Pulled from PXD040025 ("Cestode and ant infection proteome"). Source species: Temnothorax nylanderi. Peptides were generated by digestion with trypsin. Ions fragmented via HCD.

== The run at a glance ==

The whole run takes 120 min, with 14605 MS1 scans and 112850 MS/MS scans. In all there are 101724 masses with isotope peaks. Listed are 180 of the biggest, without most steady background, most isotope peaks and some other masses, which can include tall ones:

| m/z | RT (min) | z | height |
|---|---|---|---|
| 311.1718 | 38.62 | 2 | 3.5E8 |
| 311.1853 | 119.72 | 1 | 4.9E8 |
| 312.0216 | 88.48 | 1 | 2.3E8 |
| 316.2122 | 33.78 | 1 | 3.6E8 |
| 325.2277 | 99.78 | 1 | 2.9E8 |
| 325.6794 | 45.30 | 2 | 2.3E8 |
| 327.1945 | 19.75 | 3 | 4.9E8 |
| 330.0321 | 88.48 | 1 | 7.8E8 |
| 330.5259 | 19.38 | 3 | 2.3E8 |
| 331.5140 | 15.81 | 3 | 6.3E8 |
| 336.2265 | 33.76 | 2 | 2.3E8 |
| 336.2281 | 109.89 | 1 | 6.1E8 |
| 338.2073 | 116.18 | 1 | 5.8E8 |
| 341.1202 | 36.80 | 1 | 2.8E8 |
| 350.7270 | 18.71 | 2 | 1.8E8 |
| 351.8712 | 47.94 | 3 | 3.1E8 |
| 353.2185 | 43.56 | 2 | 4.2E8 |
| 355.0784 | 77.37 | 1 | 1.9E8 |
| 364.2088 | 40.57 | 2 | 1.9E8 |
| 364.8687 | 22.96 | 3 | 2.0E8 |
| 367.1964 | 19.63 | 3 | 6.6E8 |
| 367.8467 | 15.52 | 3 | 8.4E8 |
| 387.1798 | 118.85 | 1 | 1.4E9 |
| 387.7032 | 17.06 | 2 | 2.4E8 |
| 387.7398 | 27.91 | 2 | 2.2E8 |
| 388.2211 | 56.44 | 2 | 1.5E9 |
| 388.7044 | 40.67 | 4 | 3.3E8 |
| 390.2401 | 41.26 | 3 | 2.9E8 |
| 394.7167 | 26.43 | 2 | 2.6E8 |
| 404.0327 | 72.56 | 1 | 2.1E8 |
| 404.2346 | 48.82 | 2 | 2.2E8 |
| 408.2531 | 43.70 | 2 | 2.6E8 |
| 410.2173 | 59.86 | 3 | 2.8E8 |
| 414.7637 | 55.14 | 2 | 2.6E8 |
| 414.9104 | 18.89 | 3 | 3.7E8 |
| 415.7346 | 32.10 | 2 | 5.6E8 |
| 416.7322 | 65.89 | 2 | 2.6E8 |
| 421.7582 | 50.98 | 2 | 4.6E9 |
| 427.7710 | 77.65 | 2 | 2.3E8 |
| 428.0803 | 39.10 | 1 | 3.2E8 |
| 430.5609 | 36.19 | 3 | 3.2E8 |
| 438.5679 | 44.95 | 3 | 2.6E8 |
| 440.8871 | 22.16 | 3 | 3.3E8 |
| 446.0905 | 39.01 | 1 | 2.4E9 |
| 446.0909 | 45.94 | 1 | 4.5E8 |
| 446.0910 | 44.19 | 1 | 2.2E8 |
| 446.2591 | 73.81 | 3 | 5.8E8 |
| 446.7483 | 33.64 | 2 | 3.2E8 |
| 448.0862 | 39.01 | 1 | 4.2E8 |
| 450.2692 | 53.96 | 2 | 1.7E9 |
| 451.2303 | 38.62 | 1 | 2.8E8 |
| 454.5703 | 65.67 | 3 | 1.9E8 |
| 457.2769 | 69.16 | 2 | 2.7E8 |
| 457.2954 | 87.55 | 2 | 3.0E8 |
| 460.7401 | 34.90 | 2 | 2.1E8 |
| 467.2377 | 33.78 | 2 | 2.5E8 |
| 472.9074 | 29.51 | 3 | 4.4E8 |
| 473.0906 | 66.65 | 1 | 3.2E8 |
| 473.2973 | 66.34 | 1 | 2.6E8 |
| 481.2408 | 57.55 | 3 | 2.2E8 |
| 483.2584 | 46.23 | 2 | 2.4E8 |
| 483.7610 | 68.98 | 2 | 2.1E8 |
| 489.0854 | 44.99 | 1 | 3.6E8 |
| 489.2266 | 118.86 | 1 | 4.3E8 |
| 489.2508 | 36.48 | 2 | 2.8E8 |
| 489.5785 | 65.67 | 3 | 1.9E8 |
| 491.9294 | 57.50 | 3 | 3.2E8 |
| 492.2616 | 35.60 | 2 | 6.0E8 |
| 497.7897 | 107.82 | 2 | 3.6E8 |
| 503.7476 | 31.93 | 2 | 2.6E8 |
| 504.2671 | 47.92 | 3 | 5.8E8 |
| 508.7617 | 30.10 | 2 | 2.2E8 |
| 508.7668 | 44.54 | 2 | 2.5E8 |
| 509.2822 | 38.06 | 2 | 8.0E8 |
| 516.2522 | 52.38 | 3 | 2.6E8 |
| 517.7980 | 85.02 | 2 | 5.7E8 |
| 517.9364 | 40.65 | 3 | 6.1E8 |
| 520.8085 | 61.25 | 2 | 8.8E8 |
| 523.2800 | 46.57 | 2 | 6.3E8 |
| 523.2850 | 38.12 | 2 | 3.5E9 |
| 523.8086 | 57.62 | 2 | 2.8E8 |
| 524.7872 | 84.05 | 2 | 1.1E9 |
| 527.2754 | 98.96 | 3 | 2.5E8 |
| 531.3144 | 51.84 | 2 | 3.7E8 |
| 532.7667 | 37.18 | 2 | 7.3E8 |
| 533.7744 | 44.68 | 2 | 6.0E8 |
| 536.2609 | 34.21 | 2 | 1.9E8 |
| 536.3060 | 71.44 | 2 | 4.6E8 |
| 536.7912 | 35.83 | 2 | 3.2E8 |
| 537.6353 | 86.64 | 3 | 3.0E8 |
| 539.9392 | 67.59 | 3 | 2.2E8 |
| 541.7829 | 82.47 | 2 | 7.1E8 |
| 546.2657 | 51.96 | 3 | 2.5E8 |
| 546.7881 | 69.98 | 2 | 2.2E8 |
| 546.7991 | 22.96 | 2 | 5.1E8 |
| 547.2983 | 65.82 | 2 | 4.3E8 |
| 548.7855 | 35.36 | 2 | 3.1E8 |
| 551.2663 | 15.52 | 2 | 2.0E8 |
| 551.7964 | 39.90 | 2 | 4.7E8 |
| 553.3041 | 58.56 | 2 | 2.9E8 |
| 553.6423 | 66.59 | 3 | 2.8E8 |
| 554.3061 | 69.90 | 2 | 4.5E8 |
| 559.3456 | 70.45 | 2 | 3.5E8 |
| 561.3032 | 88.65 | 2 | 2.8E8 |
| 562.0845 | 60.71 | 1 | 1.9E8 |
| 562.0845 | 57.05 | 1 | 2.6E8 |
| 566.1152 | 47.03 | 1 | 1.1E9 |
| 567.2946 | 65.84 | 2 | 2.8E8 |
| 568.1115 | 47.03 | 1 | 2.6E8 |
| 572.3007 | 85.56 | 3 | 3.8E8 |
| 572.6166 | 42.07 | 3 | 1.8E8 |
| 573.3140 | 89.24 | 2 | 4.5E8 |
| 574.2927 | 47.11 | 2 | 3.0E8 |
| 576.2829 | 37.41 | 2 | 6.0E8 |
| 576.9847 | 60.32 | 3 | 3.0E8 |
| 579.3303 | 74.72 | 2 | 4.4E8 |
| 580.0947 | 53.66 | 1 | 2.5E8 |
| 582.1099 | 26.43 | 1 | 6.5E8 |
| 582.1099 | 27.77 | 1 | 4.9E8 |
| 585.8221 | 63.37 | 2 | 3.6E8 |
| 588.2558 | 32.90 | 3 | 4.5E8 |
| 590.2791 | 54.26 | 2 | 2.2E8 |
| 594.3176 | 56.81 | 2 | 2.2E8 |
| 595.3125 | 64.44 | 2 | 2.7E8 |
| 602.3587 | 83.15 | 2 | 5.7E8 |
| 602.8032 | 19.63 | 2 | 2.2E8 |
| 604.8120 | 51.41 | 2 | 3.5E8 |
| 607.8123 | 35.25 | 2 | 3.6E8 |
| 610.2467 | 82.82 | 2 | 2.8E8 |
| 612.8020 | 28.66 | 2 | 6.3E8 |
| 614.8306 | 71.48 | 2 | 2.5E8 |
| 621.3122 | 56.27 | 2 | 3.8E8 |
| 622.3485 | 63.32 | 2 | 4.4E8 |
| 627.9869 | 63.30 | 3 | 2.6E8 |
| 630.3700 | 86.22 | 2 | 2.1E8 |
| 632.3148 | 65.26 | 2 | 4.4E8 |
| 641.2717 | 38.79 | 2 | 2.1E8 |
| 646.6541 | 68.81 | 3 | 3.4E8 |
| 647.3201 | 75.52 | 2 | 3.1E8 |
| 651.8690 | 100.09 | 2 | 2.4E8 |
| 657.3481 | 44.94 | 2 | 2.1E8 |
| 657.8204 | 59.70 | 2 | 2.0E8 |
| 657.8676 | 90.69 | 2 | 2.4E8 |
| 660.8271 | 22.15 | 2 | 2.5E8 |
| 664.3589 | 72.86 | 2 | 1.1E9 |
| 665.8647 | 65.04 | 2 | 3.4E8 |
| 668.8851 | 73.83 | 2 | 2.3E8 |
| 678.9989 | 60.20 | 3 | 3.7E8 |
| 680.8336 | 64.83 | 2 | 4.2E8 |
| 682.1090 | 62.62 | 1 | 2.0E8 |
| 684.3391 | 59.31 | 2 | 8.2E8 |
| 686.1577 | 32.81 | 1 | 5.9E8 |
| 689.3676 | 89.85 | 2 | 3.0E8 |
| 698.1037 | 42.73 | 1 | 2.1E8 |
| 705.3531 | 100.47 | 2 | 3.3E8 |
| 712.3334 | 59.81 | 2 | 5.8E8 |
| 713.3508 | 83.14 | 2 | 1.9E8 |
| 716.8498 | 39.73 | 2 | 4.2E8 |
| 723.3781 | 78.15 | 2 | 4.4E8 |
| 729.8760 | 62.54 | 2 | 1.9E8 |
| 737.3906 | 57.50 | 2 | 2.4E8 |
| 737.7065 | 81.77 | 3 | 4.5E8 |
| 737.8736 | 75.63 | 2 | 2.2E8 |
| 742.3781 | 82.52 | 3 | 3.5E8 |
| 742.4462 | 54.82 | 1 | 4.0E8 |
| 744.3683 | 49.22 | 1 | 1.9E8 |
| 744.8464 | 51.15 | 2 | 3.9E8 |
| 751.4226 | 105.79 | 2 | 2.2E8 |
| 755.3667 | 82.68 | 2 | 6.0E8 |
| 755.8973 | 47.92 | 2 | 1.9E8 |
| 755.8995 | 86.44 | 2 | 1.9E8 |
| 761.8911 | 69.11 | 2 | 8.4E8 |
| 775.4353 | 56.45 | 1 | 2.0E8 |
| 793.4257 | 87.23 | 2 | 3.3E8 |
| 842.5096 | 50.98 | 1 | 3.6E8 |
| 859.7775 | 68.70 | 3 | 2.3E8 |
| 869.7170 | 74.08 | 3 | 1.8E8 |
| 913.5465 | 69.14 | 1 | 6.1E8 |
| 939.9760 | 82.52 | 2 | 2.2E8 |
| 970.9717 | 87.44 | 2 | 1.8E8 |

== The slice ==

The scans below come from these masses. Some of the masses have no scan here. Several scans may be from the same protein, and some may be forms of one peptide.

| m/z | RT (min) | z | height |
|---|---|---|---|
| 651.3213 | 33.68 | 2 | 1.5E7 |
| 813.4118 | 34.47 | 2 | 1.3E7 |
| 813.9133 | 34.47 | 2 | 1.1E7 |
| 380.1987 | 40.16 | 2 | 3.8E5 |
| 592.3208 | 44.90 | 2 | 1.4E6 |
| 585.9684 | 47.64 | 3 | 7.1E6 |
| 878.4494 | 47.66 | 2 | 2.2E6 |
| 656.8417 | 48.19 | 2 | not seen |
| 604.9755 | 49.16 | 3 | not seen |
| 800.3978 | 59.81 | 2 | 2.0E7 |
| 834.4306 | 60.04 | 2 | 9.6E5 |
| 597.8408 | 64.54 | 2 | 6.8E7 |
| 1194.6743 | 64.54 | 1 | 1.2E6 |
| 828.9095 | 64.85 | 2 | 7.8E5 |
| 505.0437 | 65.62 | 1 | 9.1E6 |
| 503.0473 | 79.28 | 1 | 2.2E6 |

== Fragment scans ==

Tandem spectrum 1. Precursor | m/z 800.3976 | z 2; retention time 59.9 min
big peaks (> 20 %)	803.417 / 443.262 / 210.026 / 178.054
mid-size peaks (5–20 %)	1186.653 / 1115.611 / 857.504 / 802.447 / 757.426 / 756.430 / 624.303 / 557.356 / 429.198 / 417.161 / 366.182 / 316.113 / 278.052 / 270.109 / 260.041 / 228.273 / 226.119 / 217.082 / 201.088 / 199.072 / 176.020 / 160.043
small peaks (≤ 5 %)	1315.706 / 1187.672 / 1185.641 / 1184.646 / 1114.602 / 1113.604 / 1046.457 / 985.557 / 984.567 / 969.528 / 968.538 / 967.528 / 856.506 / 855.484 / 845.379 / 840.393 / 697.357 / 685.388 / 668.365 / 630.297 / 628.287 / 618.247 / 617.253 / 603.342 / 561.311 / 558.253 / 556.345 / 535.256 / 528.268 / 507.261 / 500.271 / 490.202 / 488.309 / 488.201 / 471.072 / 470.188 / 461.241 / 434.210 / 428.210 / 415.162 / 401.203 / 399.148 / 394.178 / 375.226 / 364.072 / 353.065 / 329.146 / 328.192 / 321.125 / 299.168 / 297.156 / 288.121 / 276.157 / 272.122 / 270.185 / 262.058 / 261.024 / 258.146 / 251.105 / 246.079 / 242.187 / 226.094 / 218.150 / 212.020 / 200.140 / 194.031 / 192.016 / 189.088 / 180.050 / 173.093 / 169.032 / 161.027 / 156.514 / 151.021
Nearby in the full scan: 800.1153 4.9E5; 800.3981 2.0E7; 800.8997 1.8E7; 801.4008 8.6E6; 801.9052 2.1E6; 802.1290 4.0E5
Proposed sequence: DTAEAEQVAELPQAK (0.99)
Matched peaks:
m/z 218.150: y(2)
m/z 443.262: y(4)
m/z 556.345: y(5)
m/z 685.388: y(6)
m/z 756.430: y(7)
m/z 855.484: y(8)
m/z 217.082: b(2)
m/z 288.121: b(3)
m/z 417.161: b(4)
m/z 488.201: b(5)
m/z 200.140: y(2)-H2O
m/z 668.365: y(6)-NH3
m/z 199.072: b(2)-H2O
m/z 270.109: b(3)-H2O
m/z 399.148: b(4)-H2O
m/z 470.188: b(5)-H2O
m/z 189.088: a(2)

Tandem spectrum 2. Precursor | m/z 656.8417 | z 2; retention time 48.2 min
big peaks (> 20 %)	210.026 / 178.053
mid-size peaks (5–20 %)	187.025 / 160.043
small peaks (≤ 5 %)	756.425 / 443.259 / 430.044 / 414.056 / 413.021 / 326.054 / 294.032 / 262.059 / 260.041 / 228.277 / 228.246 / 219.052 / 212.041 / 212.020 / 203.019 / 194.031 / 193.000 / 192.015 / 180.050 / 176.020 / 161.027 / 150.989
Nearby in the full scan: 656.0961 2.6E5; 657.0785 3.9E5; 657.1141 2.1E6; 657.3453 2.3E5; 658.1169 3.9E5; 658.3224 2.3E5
Proposed sequence: EAEQVAELPQAK (0.60)
Matched peaks:
m/z 443.259: y(4)
m/z 756.425: y(7)

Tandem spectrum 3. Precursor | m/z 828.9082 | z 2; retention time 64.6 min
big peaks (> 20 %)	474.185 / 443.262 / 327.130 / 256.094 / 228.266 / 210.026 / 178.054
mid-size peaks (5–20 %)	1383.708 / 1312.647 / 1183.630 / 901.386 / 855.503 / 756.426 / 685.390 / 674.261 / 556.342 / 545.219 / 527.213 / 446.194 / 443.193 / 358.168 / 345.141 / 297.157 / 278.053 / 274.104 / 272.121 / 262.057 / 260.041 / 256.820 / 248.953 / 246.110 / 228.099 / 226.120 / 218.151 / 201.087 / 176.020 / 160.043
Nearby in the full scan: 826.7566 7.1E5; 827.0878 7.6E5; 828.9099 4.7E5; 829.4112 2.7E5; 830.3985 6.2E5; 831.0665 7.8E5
Relative to scan 1, this peptide measures about 57.02 Da heavier. The peaks in common include that scan's y(2), y(4), y(5), y(6), y(7) and y(8). Shifted by that mass: scan 1's b(2) to 274.104, b(3) to 345.141, b(4) to 474.185, b(5) to 545.219.
Proposed sequence: [Carbamidomethyl]-DTAEAEQVAELPQAK (0.70)
Matched peaks:
m/z 218.151: y(2)
m/z 443.262: y(4)
m/z 556.342: y(5)
m/z 685.390: y(6)
m/z 756.426: y(7)
m/z 855.503: y(8)
m/z 1183.630: y(11)
m/z 1383.708: y(13)
m/z 274.104: b(2)
m/z 345.141: b(3)
m/z 474.185: b(4)
m/z 545.219: b(5)
m/z 674.261: b(6)
m/z 901.386: b(8)
m/z 256.094: b(2)-H2O
m/z 327.130: b(3)-H2O
m/z 527.213: b(5)-H2O
m/z 246.110: a(2)
m/z 201.087: internal AE
m/z 226.120: internal PQ
m/z 297.157: internal PQA

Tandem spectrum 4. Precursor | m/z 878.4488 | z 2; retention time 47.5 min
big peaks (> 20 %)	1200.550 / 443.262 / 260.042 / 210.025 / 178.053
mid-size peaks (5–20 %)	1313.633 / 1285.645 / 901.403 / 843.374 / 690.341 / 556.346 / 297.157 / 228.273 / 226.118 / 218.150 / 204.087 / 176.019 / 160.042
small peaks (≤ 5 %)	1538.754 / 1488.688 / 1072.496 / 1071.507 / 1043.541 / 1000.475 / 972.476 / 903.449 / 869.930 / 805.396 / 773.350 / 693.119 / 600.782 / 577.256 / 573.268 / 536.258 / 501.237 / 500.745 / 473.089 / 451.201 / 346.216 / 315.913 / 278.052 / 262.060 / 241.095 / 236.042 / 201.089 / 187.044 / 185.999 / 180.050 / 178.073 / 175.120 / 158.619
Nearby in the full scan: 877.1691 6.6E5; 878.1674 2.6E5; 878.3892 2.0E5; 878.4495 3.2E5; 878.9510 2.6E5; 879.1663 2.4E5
Against scan 1, the neutral mass is about 156.10 Da heavier. The peaks in common include scan 1's y(2), y(4) and y(5). Moved by the same mass: scan 1's b(4) to 573.268 (b(5) here).
Proposed sequence: RDTAEAEQVAELPQAK (0.99)
Matched peaks:
m/z 218.150: y(2)
m/z 443.262: y(4)
m/z 556.346: y(5)
m/z 573.268: b(5)
m/z 773.350: b(7)
m/z 901.403: b(8)
m/z 451.201: b(8)^2
m/z 1000.475: b(9)
m/z 500.745: b(9)^2
m/z 1071.507: b(10)
m/z 536.258: b(10)^2
m/z 1200.550: b(11)
m/z 600.782: b(11)^2
m/z 1313.633: b(12)
m/z 1538.754: b(14)
m/z 805.396: b(15)^2
m/z 972.476: a(9)
m/z 1285.645: a(12)
m/z 869.930: parent-NH3^2
m/z 297.157: internal PQA

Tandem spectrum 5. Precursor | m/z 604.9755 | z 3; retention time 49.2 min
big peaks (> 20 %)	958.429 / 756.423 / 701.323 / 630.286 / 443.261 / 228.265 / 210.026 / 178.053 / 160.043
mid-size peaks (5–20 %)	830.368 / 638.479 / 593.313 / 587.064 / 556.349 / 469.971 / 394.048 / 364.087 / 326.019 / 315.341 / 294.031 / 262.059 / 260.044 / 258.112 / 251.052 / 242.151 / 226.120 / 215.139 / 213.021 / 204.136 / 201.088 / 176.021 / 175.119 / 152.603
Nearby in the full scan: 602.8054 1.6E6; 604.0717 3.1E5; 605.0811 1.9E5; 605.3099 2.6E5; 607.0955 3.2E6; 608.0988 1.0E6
Proposed sequence: [Carbamidomethyl]-RDTAEAEQVAELPQAK (0.20) / RDTAE[Carbamidomethyl]AEQVAELPQAK (0.05) / RD[Carbamidomethyl]TAEAEQVAELPQAK (0.05)
Matched peaks, assuming the first:
m/z 443.261: y(4)
m/z 556.349: y(5)
m/z 756.423: y(7)
m/z 630.286: b(5)
m/z 701.323: b(6)
m/z 830.368: b(7)
m/z 958.429: b(8)

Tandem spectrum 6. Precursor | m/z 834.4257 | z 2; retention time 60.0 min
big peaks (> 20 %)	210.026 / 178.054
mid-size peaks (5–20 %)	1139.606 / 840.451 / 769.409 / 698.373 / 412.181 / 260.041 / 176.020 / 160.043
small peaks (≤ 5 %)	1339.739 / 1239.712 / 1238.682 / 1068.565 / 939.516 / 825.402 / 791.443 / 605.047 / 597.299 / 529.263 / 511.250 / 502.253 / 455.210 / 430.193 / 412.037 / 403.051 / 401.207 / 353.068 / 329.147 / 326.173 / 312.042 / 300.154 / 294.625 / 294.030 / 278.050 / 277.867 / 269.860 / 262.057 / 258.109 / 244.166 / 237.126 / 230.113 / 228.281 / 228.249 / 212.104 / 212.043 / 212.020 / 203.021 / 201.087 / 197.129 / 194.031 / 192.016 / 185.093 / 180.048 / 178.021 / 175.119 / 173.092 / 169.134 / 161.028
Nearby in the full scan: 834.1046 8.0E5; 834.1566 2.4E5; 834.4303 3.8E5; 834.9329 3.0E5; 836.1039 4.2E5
Proposed sequence: AEQTVAEVAAPVEEPK (0.99)
Matched peaks:
m/z 244.166: y(2)
m/z 502.253: y(4)
m/z 698.373: y(6)
m/z 769.409: y(7)
m/z 840.451: y(8)
m/z 939.516: y(9)
m/z 1068.565: y(10)
m/z 1139.606: y(11)
m/z 1238.682: y(12)
m/z 201.087: b(2)
m/z 329.147: b(3)
m/z 430.193: b(4)
m/z 529.263: b(5)
m/z 412.181: b(4)-H2O
m/z 511.250: b(5)-H2O
m/z 173.092: a(2)
m/z 300.154: internal VAE
m/z 326.173: internal PVE
m/z 401.207: internal TVAE

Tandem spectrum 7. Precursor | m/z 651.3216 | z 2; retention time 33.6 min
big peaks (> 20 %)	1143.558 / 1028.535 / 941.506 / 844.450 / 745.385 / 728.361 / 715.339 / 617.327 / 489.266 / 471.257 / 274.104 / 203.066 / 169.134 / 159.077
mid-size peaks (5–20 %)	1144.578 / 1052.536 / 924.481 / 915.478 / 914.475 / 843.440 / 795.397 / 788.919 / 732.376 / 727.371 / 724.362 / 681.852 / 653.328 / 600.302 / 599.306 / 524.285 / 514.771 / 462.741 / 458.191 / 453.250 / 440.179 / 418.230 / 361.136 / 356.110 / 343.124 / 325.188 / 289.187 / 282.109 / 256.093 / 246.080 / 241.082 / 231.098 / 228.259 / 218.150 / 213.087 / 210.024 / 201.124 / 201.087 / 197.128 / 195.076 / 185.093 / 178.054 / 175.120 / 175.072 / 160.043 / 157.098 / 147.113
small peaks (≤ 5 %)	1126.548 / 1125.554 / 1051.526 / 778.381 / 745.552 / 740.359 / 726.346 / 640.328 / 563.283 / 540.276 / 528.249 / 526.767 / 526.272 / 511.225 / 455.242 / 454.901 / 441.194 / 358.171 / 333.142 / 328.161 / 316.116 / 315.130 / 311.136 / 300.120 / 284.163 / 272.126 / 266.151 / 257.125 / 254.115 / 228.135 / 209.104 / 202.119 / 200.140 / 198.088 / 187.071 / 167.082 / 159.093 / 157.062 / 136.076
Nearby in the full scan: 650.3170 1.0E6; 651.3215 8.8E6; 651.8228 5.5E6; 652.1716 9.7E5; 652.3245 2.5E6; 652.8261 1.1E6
Proposed sequence: SADSPVQQAEAAK (0.99)
Matched peaks:
m/z 147.113: y(1)
m/z 218.150: y(2)
m/z 289.187: y(3)
m/z 418.230: y(4)
m/z 489.266: y(5)
m/z 617.327: y(6)
m/z 745.385: y(7)
m/z 844.450: y(8)
m/z 941.506: y(9)
m/z 471.257: y(9)^2
m/z 1028.535: y(10)
m/z 514.771: y(10)^2
m/z 1143.558: y(11)
m/z 159.077: b(2)
m/z 274.104: b(3)
m/z 361.136: b(4)
m/z 458.191: b(5)
m/z 200.140: y(2)-H2O
m/z 201.124: y(2)-NH3
m/z 600.302: y(6)-NH3
m/z 727.371: y(7)-H2O
m/z 728.361: y(7)-NH3
m/z 924.481: y(9)-NH3
m/z 462.741: y(9)-NH3^2
m/z 1125.554: y(11)-H2O
m/z 1126.548: y(11)-NH3
m/z 563.283: y(11)-H2O^2
m/z 256.093: b(3)-H2O
m/z 343.124: b(4)-H2O
m/z 440.179: b(5)-H2O
m/z 333.142: a(4)
m/z 157.098: internal SP-CO
m/z 167.082: internal SP-H2O
m/z 169.134: internal PV-CO
m/z 175.072: internal DS-CO
m/z 185.093: internal SP
m/z 187.071: internal AD
m/z 197.128: internal PV
m/z 201.087: internal AE
m/z 203.066: internal DS
m/z 228.135: internal VQ
m/z 254.115: internal AEA-H2O
m/z 257.125: internal QQ
m/z 266.151: internal SPV-H2O
m/z 272.126: internal AEA
m/z 282.109: internal DSP-H2O
m/z 284.163: internal SPV
m/z 300.120: internal DSP
m/z 325.188: internal PVQ
m/z 328.161: internal QQA
m/z 524.285: internal PVQQA
m/z 653.328: internal PVQQAE

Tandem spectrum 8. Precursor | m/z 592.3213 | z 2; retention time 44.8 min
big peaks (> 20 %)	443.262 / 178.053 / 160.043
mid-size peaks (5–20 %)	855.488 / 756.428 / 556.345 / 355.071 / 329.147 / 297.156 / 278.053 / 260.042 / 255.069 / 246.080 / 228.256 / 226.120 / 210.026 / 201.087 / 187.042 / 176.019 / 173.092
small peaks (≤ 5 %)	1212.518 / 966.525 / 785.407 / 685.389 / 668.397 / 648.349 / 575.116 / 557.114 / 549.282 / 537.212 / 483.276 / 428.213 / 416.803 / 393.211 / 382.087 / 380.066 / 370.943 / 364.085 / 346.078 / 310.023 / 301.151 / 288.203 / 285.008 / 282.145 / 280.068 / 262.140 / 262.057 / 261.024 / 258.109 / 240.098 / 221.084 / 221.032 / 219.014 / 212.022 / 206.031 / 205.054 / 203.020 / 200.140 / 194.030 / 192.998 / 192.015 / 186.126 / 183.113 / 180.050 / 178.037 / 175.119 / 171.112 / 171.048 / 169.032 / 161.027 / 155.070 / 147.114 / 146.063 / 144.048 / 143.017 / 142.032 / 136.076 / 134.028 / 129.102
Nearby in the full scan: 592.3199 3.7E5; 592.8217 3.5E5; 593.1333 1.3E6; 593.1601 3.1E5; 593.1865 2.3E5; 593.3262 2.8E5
Relative to scan 1, this peptide measures about 416.15 Da lighter. Recurring here: scan 1's y(4), y(5), y(6), y(7) and y(8).
Proposed sequence: AEQVAELPQAK (0.99)
Matched peaks:
m/z 147.114: y(1)
m/z 443.262: y(4)
m/z 556.345: y(5)
m/z 685.389: y(6)
m/z 756.428: y(7)
m/z 855.488: y(8)
m/z 201.087: b(2)
m/z 329.147: b(3)
m/z 428.213: b(4)
m/z 129.102: y(1)-H2O
m/z 200.140: y(2)-H2O
m/z 966.525: y(9)-NH3
m/z 483.276: y(9)-H2O^2
m/z 173.092: a(2)
m/z 301.151: a(3)
m/z 297.156: internal PQA

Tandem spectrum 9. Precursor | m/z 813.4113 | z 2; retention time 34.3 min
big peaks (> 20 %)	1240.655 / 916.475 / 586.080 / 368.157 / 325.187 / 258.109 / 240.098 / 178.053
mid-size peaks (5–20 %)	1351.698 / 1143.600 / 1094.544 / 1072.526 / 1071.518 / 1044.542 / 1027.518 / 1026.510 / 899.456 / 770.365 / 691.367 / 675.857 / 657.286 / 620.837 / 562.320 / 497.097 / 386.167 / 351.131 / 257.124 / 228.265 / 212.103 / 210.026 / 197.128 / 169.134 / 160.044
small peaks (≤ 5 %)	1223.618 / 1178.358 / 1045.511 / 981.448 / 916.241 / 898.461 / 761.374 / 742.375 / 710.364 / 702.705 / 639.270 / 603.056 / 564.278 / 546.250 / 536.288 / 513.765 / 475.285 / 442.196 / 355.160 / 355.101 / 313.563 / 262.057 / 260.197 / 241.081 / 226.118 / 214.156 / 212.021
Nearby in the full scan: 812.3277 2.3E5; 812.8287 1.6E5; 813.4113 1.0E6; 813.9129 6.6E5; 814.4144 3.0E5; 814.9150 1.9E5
Proposed sequence: EQQPVQPQESSQIK (0.99)
Matched peaks:
m/z 260.197: y(2)
m/z 475.285: y(4)
m/z 562.320: y(5)
m/z 691.367: y(6)
m/z 916.475: y(8)
m/z 1044.542: y(9)
m/z 1143.600: y(10)
m/z 1240.655: y(11)
m/z 620.837: y(11)^2
m/z 258.109: b(2)
m/z 386.167: b(3)
m/z 898.461: y(8)-H2O
m/z 899.456: y(8)-NH3
m/z 513.765: y(9)-H2O^2
m/z 1223.618: y(11)-NH3
m/z 1351.698: y(12)-NH3
m/z 675.857: y(12)-H2O^2
m/z 240.098: b(2)-H2O
m/z 241.081: b(2)-NH3
m/z 368.157: b(3)-H2O
m/z 564.278: b(5)-H2O
m/z 169.134: internal PV-CO
m/z 197.128: internal PV
m/z 226.118: internal QP
m/z 257.124: internal QQ
m/z 325.187: internal QPV
m/z 355.160: internal PQE
m/z 442.196: internal PQES
m/z 657.286: internal PQESSQ

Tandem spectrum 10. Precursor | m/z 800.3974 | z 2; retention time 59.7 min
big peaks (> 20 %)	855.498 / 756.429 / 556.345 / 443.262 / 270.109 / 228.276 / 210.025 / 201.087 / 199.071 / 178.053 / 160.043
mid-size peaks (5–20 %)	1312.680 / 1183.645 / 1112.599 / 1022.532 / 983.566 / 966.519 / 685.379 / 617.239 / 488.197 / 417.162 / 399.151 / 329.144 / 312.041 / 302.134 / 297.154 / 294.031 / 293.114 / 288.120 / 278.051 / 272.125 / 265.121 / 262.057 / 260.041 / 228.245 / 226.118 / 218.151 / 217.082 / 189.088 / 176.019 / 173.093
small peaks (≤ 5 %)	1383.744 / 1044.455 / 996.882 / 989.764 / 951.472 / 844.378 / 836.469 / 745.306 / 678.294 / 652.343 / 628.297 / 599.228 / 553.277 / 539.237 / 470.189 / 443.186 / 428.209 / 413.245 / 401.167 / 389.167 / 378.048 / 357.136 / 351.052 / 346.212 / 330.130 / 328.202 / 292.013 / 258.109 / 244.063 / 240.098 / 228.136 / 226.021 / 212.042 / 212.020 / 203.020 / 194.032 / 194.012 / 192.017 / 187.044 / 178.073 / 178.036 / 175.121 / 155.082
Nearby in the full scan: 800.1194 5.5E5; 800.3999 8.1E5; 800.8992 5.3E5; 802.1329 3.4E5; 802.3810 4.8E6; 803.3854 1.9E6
Same precursor as scan 1 and at about the same time. The peaks in common include scan 1's b(4), b(5), y(2), y(4), y(5), y(6), y(7) and y(8).
Proposed sequence: DTAEAEQVAELPQAK (0.99)
Matched peaks:
m/z 218.151: y(2)
m/z 346.212: y(3)
m/z 443.262: y(4)
m/z 556.345: y(5)
m/z 685.379: y(6)
m/z 756.429: y(7)
m/z 855.498: y(8)
m/z 983.566: y(9)
m/z 1112.599: y(10)
m/z 1183.645: y(11)
m/z 1312.680: y(12)
m/z 217.082: b(2)
m/z 288.120: b(3)
m/z 417.162: b(4)
m/z 488.197: b(5)
m/z 617.239: b(6)
m/z 745.306: b(7)
m/z 844.378: b(8)
m/z 1044.455: b(10)
m/z 328.202: y(3)-H2O
m/z 966.519: y(9)-NH3
m/z 199.071: b(2)-H2O
m/z 270.109: b(3)-H2O
m/z 399.151: b(4)-H2O
m/z 470.189: b(5)-H2O
m/z 599.228: b(6)-H2O
m/z 189.088: a(2)
m/z 389.167: a(4)
m/z 155.082: internal TA-H2O
m/z 173.093: internal TA
m/z 201.087: internal AE
m/z 226.118: internal PQ
m/z 228.136: internal QV
m/z 240.098: internal EQ-H2O
m/z 258.109: internal EQ
m/z 272.125: internal AEA
m/z 302.134: internal TAE
m/z 329.144: internal AEQ
m/z 330.130: internal EAE
m/z 401.167: internal AEAE

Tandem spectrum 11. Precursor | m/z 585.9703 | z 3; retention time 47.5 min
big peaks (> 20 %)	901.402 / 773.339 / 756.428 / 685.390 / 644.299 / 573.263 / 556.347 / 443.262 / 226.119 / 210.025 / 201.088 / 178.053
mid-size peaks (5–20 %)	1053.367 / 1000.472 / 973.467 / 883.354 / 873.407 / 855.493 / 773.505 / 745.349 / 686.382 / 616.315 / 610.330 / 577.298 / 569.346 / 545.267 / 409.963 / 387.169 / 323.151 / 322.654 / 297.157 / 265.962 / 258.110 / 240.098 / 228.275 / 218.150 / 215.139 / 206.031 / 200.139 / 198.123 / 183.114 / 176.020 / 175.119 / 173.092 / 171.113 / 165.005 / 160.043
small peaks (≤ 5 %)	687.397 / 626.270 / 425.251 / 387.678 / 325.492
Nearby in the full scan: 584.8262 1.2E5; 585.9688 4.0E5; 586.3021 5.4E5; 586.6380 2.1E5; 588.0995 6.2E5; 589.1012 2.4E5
Same neutral mass as scan 4, at another charge and at about the same time. Recurring here: scan 4's b(5), b(7), b(8), b(9), y(2), y(4) and y(5).
Proposed sequence: RDTAEAEQVAELPQAK (0.99)
Matched peaks:
m/z 218.150: y(2)
m/z 443.262: y(4)
m/z 556.347: y(5)
m/z 685.390: y(6)
m/z 756.428: y(7)
m/z 855.493: y(8)
m/z 573.263: b(5)
m/z 644.299: b(6)
m/z 322.654: b(6)^2
m/z 773.339: b(7)
m/z 901.402: b(8)
m/z 1000.472: b(9)
m/z 200.139: y(2)-H2O
m/z 425.251: y(4)-H2O
m/z 545.267: a(5)
m/z 745.349: a(7)
m/z 873.407: a(8)
m/z 171.113: internal VA
m/z 173.092: internal TA
m/z 198.123: internal PQ-CO
m/z 201.088: internal AE
m/z 226.119: internal PQ
m/z 240.098: internal EQ-H2O
m/z 258.110: internal EQ
m/z 297.157: internal PQA

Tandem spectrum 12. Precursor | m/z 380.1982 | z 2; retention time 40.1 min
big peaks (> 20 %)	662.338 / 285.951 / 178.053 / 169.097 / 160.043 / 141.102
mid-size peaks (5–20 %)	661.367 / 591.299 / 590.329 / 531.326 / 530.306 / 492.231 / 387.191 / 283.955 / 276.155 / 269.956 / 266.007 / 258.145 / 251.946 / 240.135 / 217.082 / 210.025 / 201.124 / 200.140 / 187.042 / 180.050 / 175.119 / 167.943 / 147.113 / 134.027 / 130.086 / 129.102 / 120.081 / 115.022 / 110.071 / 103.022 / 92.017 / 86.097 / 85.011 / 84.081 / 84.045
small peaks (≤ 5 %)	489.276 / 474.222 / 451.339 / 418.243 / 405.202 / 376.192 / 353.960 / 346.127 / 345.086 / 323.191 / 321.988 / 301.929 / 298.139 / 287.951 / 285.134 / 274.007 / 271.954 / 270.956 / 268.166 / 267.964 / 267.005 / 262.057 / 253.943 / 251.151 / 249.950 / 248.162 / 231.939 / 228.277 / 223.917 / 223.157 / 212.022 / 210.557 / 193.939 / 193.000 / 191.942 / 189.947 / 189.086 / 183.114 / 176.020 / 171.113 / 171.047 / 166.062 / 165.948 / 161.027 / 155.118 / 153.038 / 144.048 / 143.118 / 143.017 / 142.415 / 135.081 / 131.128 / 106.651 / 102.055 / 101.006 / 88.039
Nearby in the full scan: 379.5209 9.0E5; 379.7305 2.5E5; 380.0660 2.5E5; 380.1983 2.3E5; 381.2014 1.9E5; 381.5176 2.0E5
Proposed sequence: PAVSEEK (0.99)
Matched peaks:
m/z 147.113: y(1)
m/z 276.155: y(2)
m/z 405.202: y(3)
m/z 492.231: y(4)
m/z 591.299: y(5)
m/z 662.338: y(6)
m/z 169.097: b(2)
m/z 268.166: b(3)
m/z 129.102: y(1)-H2O
m/z 130.086: y(1)-NH3
m/z 258.145: y(2)-H2O
m/z 387.191: y(3)-H2O
m/z 474.222: y(4)-H2O
m/z 141.102: a(2)
m/z 346.127: internal SEE
m/z 84.045: E-H2O immonium
m/z 84.081: K-NH3 immonium
m/z 102.055: E immonium

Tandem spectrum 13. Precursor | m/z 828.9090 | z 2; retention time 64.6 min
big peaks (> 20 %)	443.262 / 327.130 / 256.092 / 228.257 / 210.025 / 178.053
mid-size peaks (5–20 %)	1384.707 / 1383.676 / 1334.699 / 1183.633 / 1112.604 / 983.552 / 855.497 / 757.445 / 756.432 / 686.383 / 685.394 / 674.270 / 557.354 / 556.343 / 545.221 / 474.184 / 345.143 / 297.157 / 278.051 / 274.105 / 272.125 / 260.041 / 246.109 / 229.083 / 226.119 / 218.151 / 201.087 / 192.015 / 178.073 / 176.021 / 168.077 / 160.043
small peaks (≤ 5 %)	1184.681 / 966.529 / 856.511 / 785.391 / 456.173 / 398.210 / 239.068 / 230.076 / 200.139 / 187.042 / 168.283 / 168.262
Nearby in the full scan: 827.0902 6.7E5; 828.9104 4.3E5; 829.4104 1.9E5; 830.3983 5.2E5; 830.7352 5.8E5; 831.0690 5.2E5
Compared with scan 1, this peptide measures about 57.02 Da heavier. Shared peaks include that scan's y(2), y(4), y(5), y(6), y(7) and y(8). Shifted by that mass: scan 1's b(2) to 274.105, b(3) to 345.143, b(4) to 474.184, b(5) to 545.221.
Proposed sequence: [Carbamidomethyl]-DTAEAEQVAELPQAK (0.65) / D[Carbamidomethyl]TAEAEQVAELPQAK (0.10)
Matched peaks, assuming the first:
m/z 218.151: y(2)
m/z 443.262: y(4)
m/z 556.343: y(5)
m/z 685.394: y(6)
m/z 756.432: y(7)
m/z 855.497: y(8)
m/z 983.552: y(9)
m/z 1112.604: y(10)
m/z 1183.633: y(11)
m/z 274.105: b(2)
m/z 345.143: b(3)
m/z 474.184: b(4)
m/z 545.221: b(5)
m/z 674.270: b(6)
m/z 200.139: y(2)-H2O
m/z 966.529: y(9)-NH3
m/z 256.092: b(2)-H2O
m/z 327.130: b(3)-H2O
m/z 456.173: b(4)-H2O
m/z 246.109: a(2)
m/z 201.087: internal AE
m/z 226.119: internal PQ
m/z 272.125: internal AEA
m/z 297.157: internal PQA

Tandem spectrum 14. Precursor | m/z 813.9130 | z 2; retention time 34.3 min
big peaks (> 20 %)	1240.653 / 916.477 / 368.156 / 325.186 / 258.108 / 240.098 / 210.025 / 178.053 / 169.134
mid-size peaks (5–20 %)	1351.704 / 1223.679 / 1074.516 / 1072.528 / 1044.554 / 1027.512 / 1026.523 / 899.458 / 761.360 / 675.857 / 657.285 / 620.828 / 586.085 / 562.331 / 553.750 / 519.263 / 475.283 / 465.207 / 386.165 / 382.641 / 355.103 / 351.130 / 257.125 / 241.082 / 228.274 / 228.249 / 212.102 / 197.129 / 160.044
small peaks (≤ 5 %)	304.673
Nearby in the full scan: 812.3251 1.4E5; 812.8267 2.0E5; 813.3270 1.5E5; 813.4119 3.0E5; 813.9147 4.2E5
Proposed sequence: EQQPVQPQESSQIK picked at isotope +1 (0.90)
Matched peaks:
m/z 475.283: y(4)
m/z 916.477: y(8)
m/z 1240.653: y(11)
m/z 620.828: y(11)^2
m/z 258.108: b(2)
m/z 386.165: b(3)
m/z 899.458: y(8)-NH3
m/z 1026.523: y(9)-H2O
m/z 1027.512: y(9)-NH3
m/z 675.857: y(12)-H2O^2
m/z 240.098: b(2)-H2O
m/z 241.082: b(2)-NH3
m/z 368.156: b(3)-H2O
m/z 465.207: b(4)-H2O
m/z 169.134: internal PV-CO
m/z 197.129: internal PV
m/z 257.125: internal QQ
m/z 325.186: internal QPV
m/z 657.285: internal PQESSQ

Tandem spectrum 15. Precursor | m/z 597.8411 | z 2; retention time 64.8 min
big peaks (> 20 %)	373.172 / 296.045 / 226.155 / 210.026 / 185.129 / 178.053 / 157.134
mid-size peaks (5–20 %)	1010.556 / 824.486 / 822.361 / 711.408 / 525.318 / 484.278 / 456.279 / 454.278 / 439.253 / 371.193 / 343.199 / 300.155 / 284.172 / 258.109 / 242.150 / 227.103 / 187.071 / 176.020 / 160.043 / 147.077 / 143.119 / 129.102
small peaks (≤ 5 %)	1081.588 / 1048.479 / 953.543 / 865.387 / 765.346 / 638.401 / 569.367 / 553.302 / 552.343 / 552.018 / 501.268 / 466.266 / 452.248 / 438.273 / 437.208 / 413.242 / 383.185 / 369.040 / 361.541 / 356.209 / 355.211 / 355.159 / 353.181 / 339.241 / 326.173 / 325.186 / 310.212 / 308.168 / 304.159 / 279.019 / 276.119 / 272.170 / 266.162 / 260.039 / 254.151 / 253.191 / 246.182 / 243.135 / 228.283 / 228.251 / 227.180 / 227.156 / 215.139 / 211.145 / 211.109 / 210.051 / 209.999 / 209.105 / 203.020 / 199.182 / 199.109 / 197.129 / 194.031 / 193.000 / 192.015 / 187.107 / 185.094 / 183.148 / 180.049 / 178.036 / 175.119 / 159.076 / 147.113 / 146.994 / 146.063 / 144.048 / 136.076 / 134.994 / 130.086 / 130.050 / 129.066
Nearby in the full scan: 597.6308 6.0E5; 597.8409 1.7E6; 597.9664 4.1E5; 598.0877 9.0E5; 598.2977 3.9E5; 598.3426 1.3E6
Proposed sequence: LAGELLPKPEQ (0.99)
Matched peaks:
m/z 147.077: y(1)
m/z 276.119: y(2)
m/z 373.172: y(3)
m/z 501.268: y(4)
m/z 711.408: y(6)
m/z 356.209: y(6)^2
m/z 824.486: y(7)
m/z 953.543: y(8)
m/z 1010.556: y(9)
m/z 1081.588: y(10)
m/z 185.129: b(2)
m/z 242.150: b(3)
m/z 371.193: b(4)
m/z 484.278: b(5)
m/z 129.066: y(1)-H2O
m/z 130.050: y(1)-NH3
m/z 258.109: y(2)-H2O
m/z 355.159: y(3)-H2O
m/z 353.181: b(4)-H2O
m/z 466.266: b(5)-H2O
m/z 157.134: a(2)
m/z 343.199: a(4)
m/z 300.155: internal GEL
m/z 339.241: internal LPK
m/z 413.242: internal GELL
m/z 452.248: internal PKPE

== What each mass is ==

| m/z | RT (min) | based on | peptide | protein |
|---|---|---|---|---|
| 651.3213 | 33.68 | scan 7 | SADSPVQQAEAAK | Probable serine/threonine-protein kinase kinX (A0A6J1QDG5) |
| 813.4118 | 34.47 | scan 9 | EQQPVQPQESSQIK | Probable serine/threonine-protein kinase kinX (A0A6J1QDG5) |
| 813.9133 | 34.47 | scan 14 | EQQPVQPQESSQIK picked at isotope +1 | Probable serine/threonine-protein kinase kinX (A0A6J1QDG5) |
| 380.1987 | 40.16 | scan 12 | PAVSEEK | Probable serine/threonine-protein kinase kinX (A0A6J1QDG5) |
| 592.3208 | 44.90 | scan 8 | AEQVAELPQAK | Probable serine/threonine-protein kinase kinX (A0A6J1QDG5) |
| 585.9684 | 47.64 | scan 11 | RDTAEAEQVAELPQAK | Probable serine/threonine-protein kinase kinX (A0A6J1QDG5) |
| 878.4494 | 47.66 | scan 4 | RDTAEAEQVAELPQAK | Probable serine/threonine-protein kinase kinX (A0A6J1QDG5) |
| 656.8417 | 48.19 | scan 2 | EAEQVAELPQAK (uncertain) | Probable serine/threonine-protein kinase kinX (A0A6J1QDG5), if the peptide is right |
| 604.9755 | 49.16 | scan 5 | [Carbamidomethyl]-RDTAEAEQVAELPQAK (only a guess) | Probable serine/threonine-protein kinase kinX (A0A6J1QDG5), if the peptide is right |
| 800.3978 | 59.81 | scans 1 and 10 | DTAEAEQVAELPQAK | Probable serine/threonine-protein kinase kinX (A0A6J1QDG5) |
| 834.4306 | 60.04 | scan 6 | AEQTVAEVAAPVEEPK | Probable serine/threonine-protein kinase kinX (A0A6J1QDG5) |
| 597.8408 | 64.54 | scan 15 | LAGELLPKPEQ | Probable serine/threonine-protein kinase kinX (A0A6J1QDG5) |
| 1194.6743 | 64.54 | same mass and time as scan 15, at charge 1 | LAGELLPKPEQ | Probable serine/threonine-protein kinase kinX (A0A6J1QDG5) |
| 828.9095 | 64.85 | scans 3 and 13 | [Carbamidomethyl]-DTAEAEQVAELPQAK (uncertain) | Probable serine/threonine-protein kinase kinX (A0A6J1QDG5), if the peptide is right |
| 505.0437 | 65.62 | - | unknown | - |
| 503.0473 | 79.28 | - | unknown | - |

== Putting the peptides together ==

- Scans 1, 4, 6, 7, 8, 9, 10, 11, 12, 14 and 15: 8 peptides of Probable serine/threonine-protein kinase kinX (LOC112459079, A0A6J1QDG5, Temnothorax curvispinosus). These scans cover residues 244-250, 329-344, 392-434 and 504-514 of its 514 residues. Scans 2, 3, 5 and 13 may belong here too.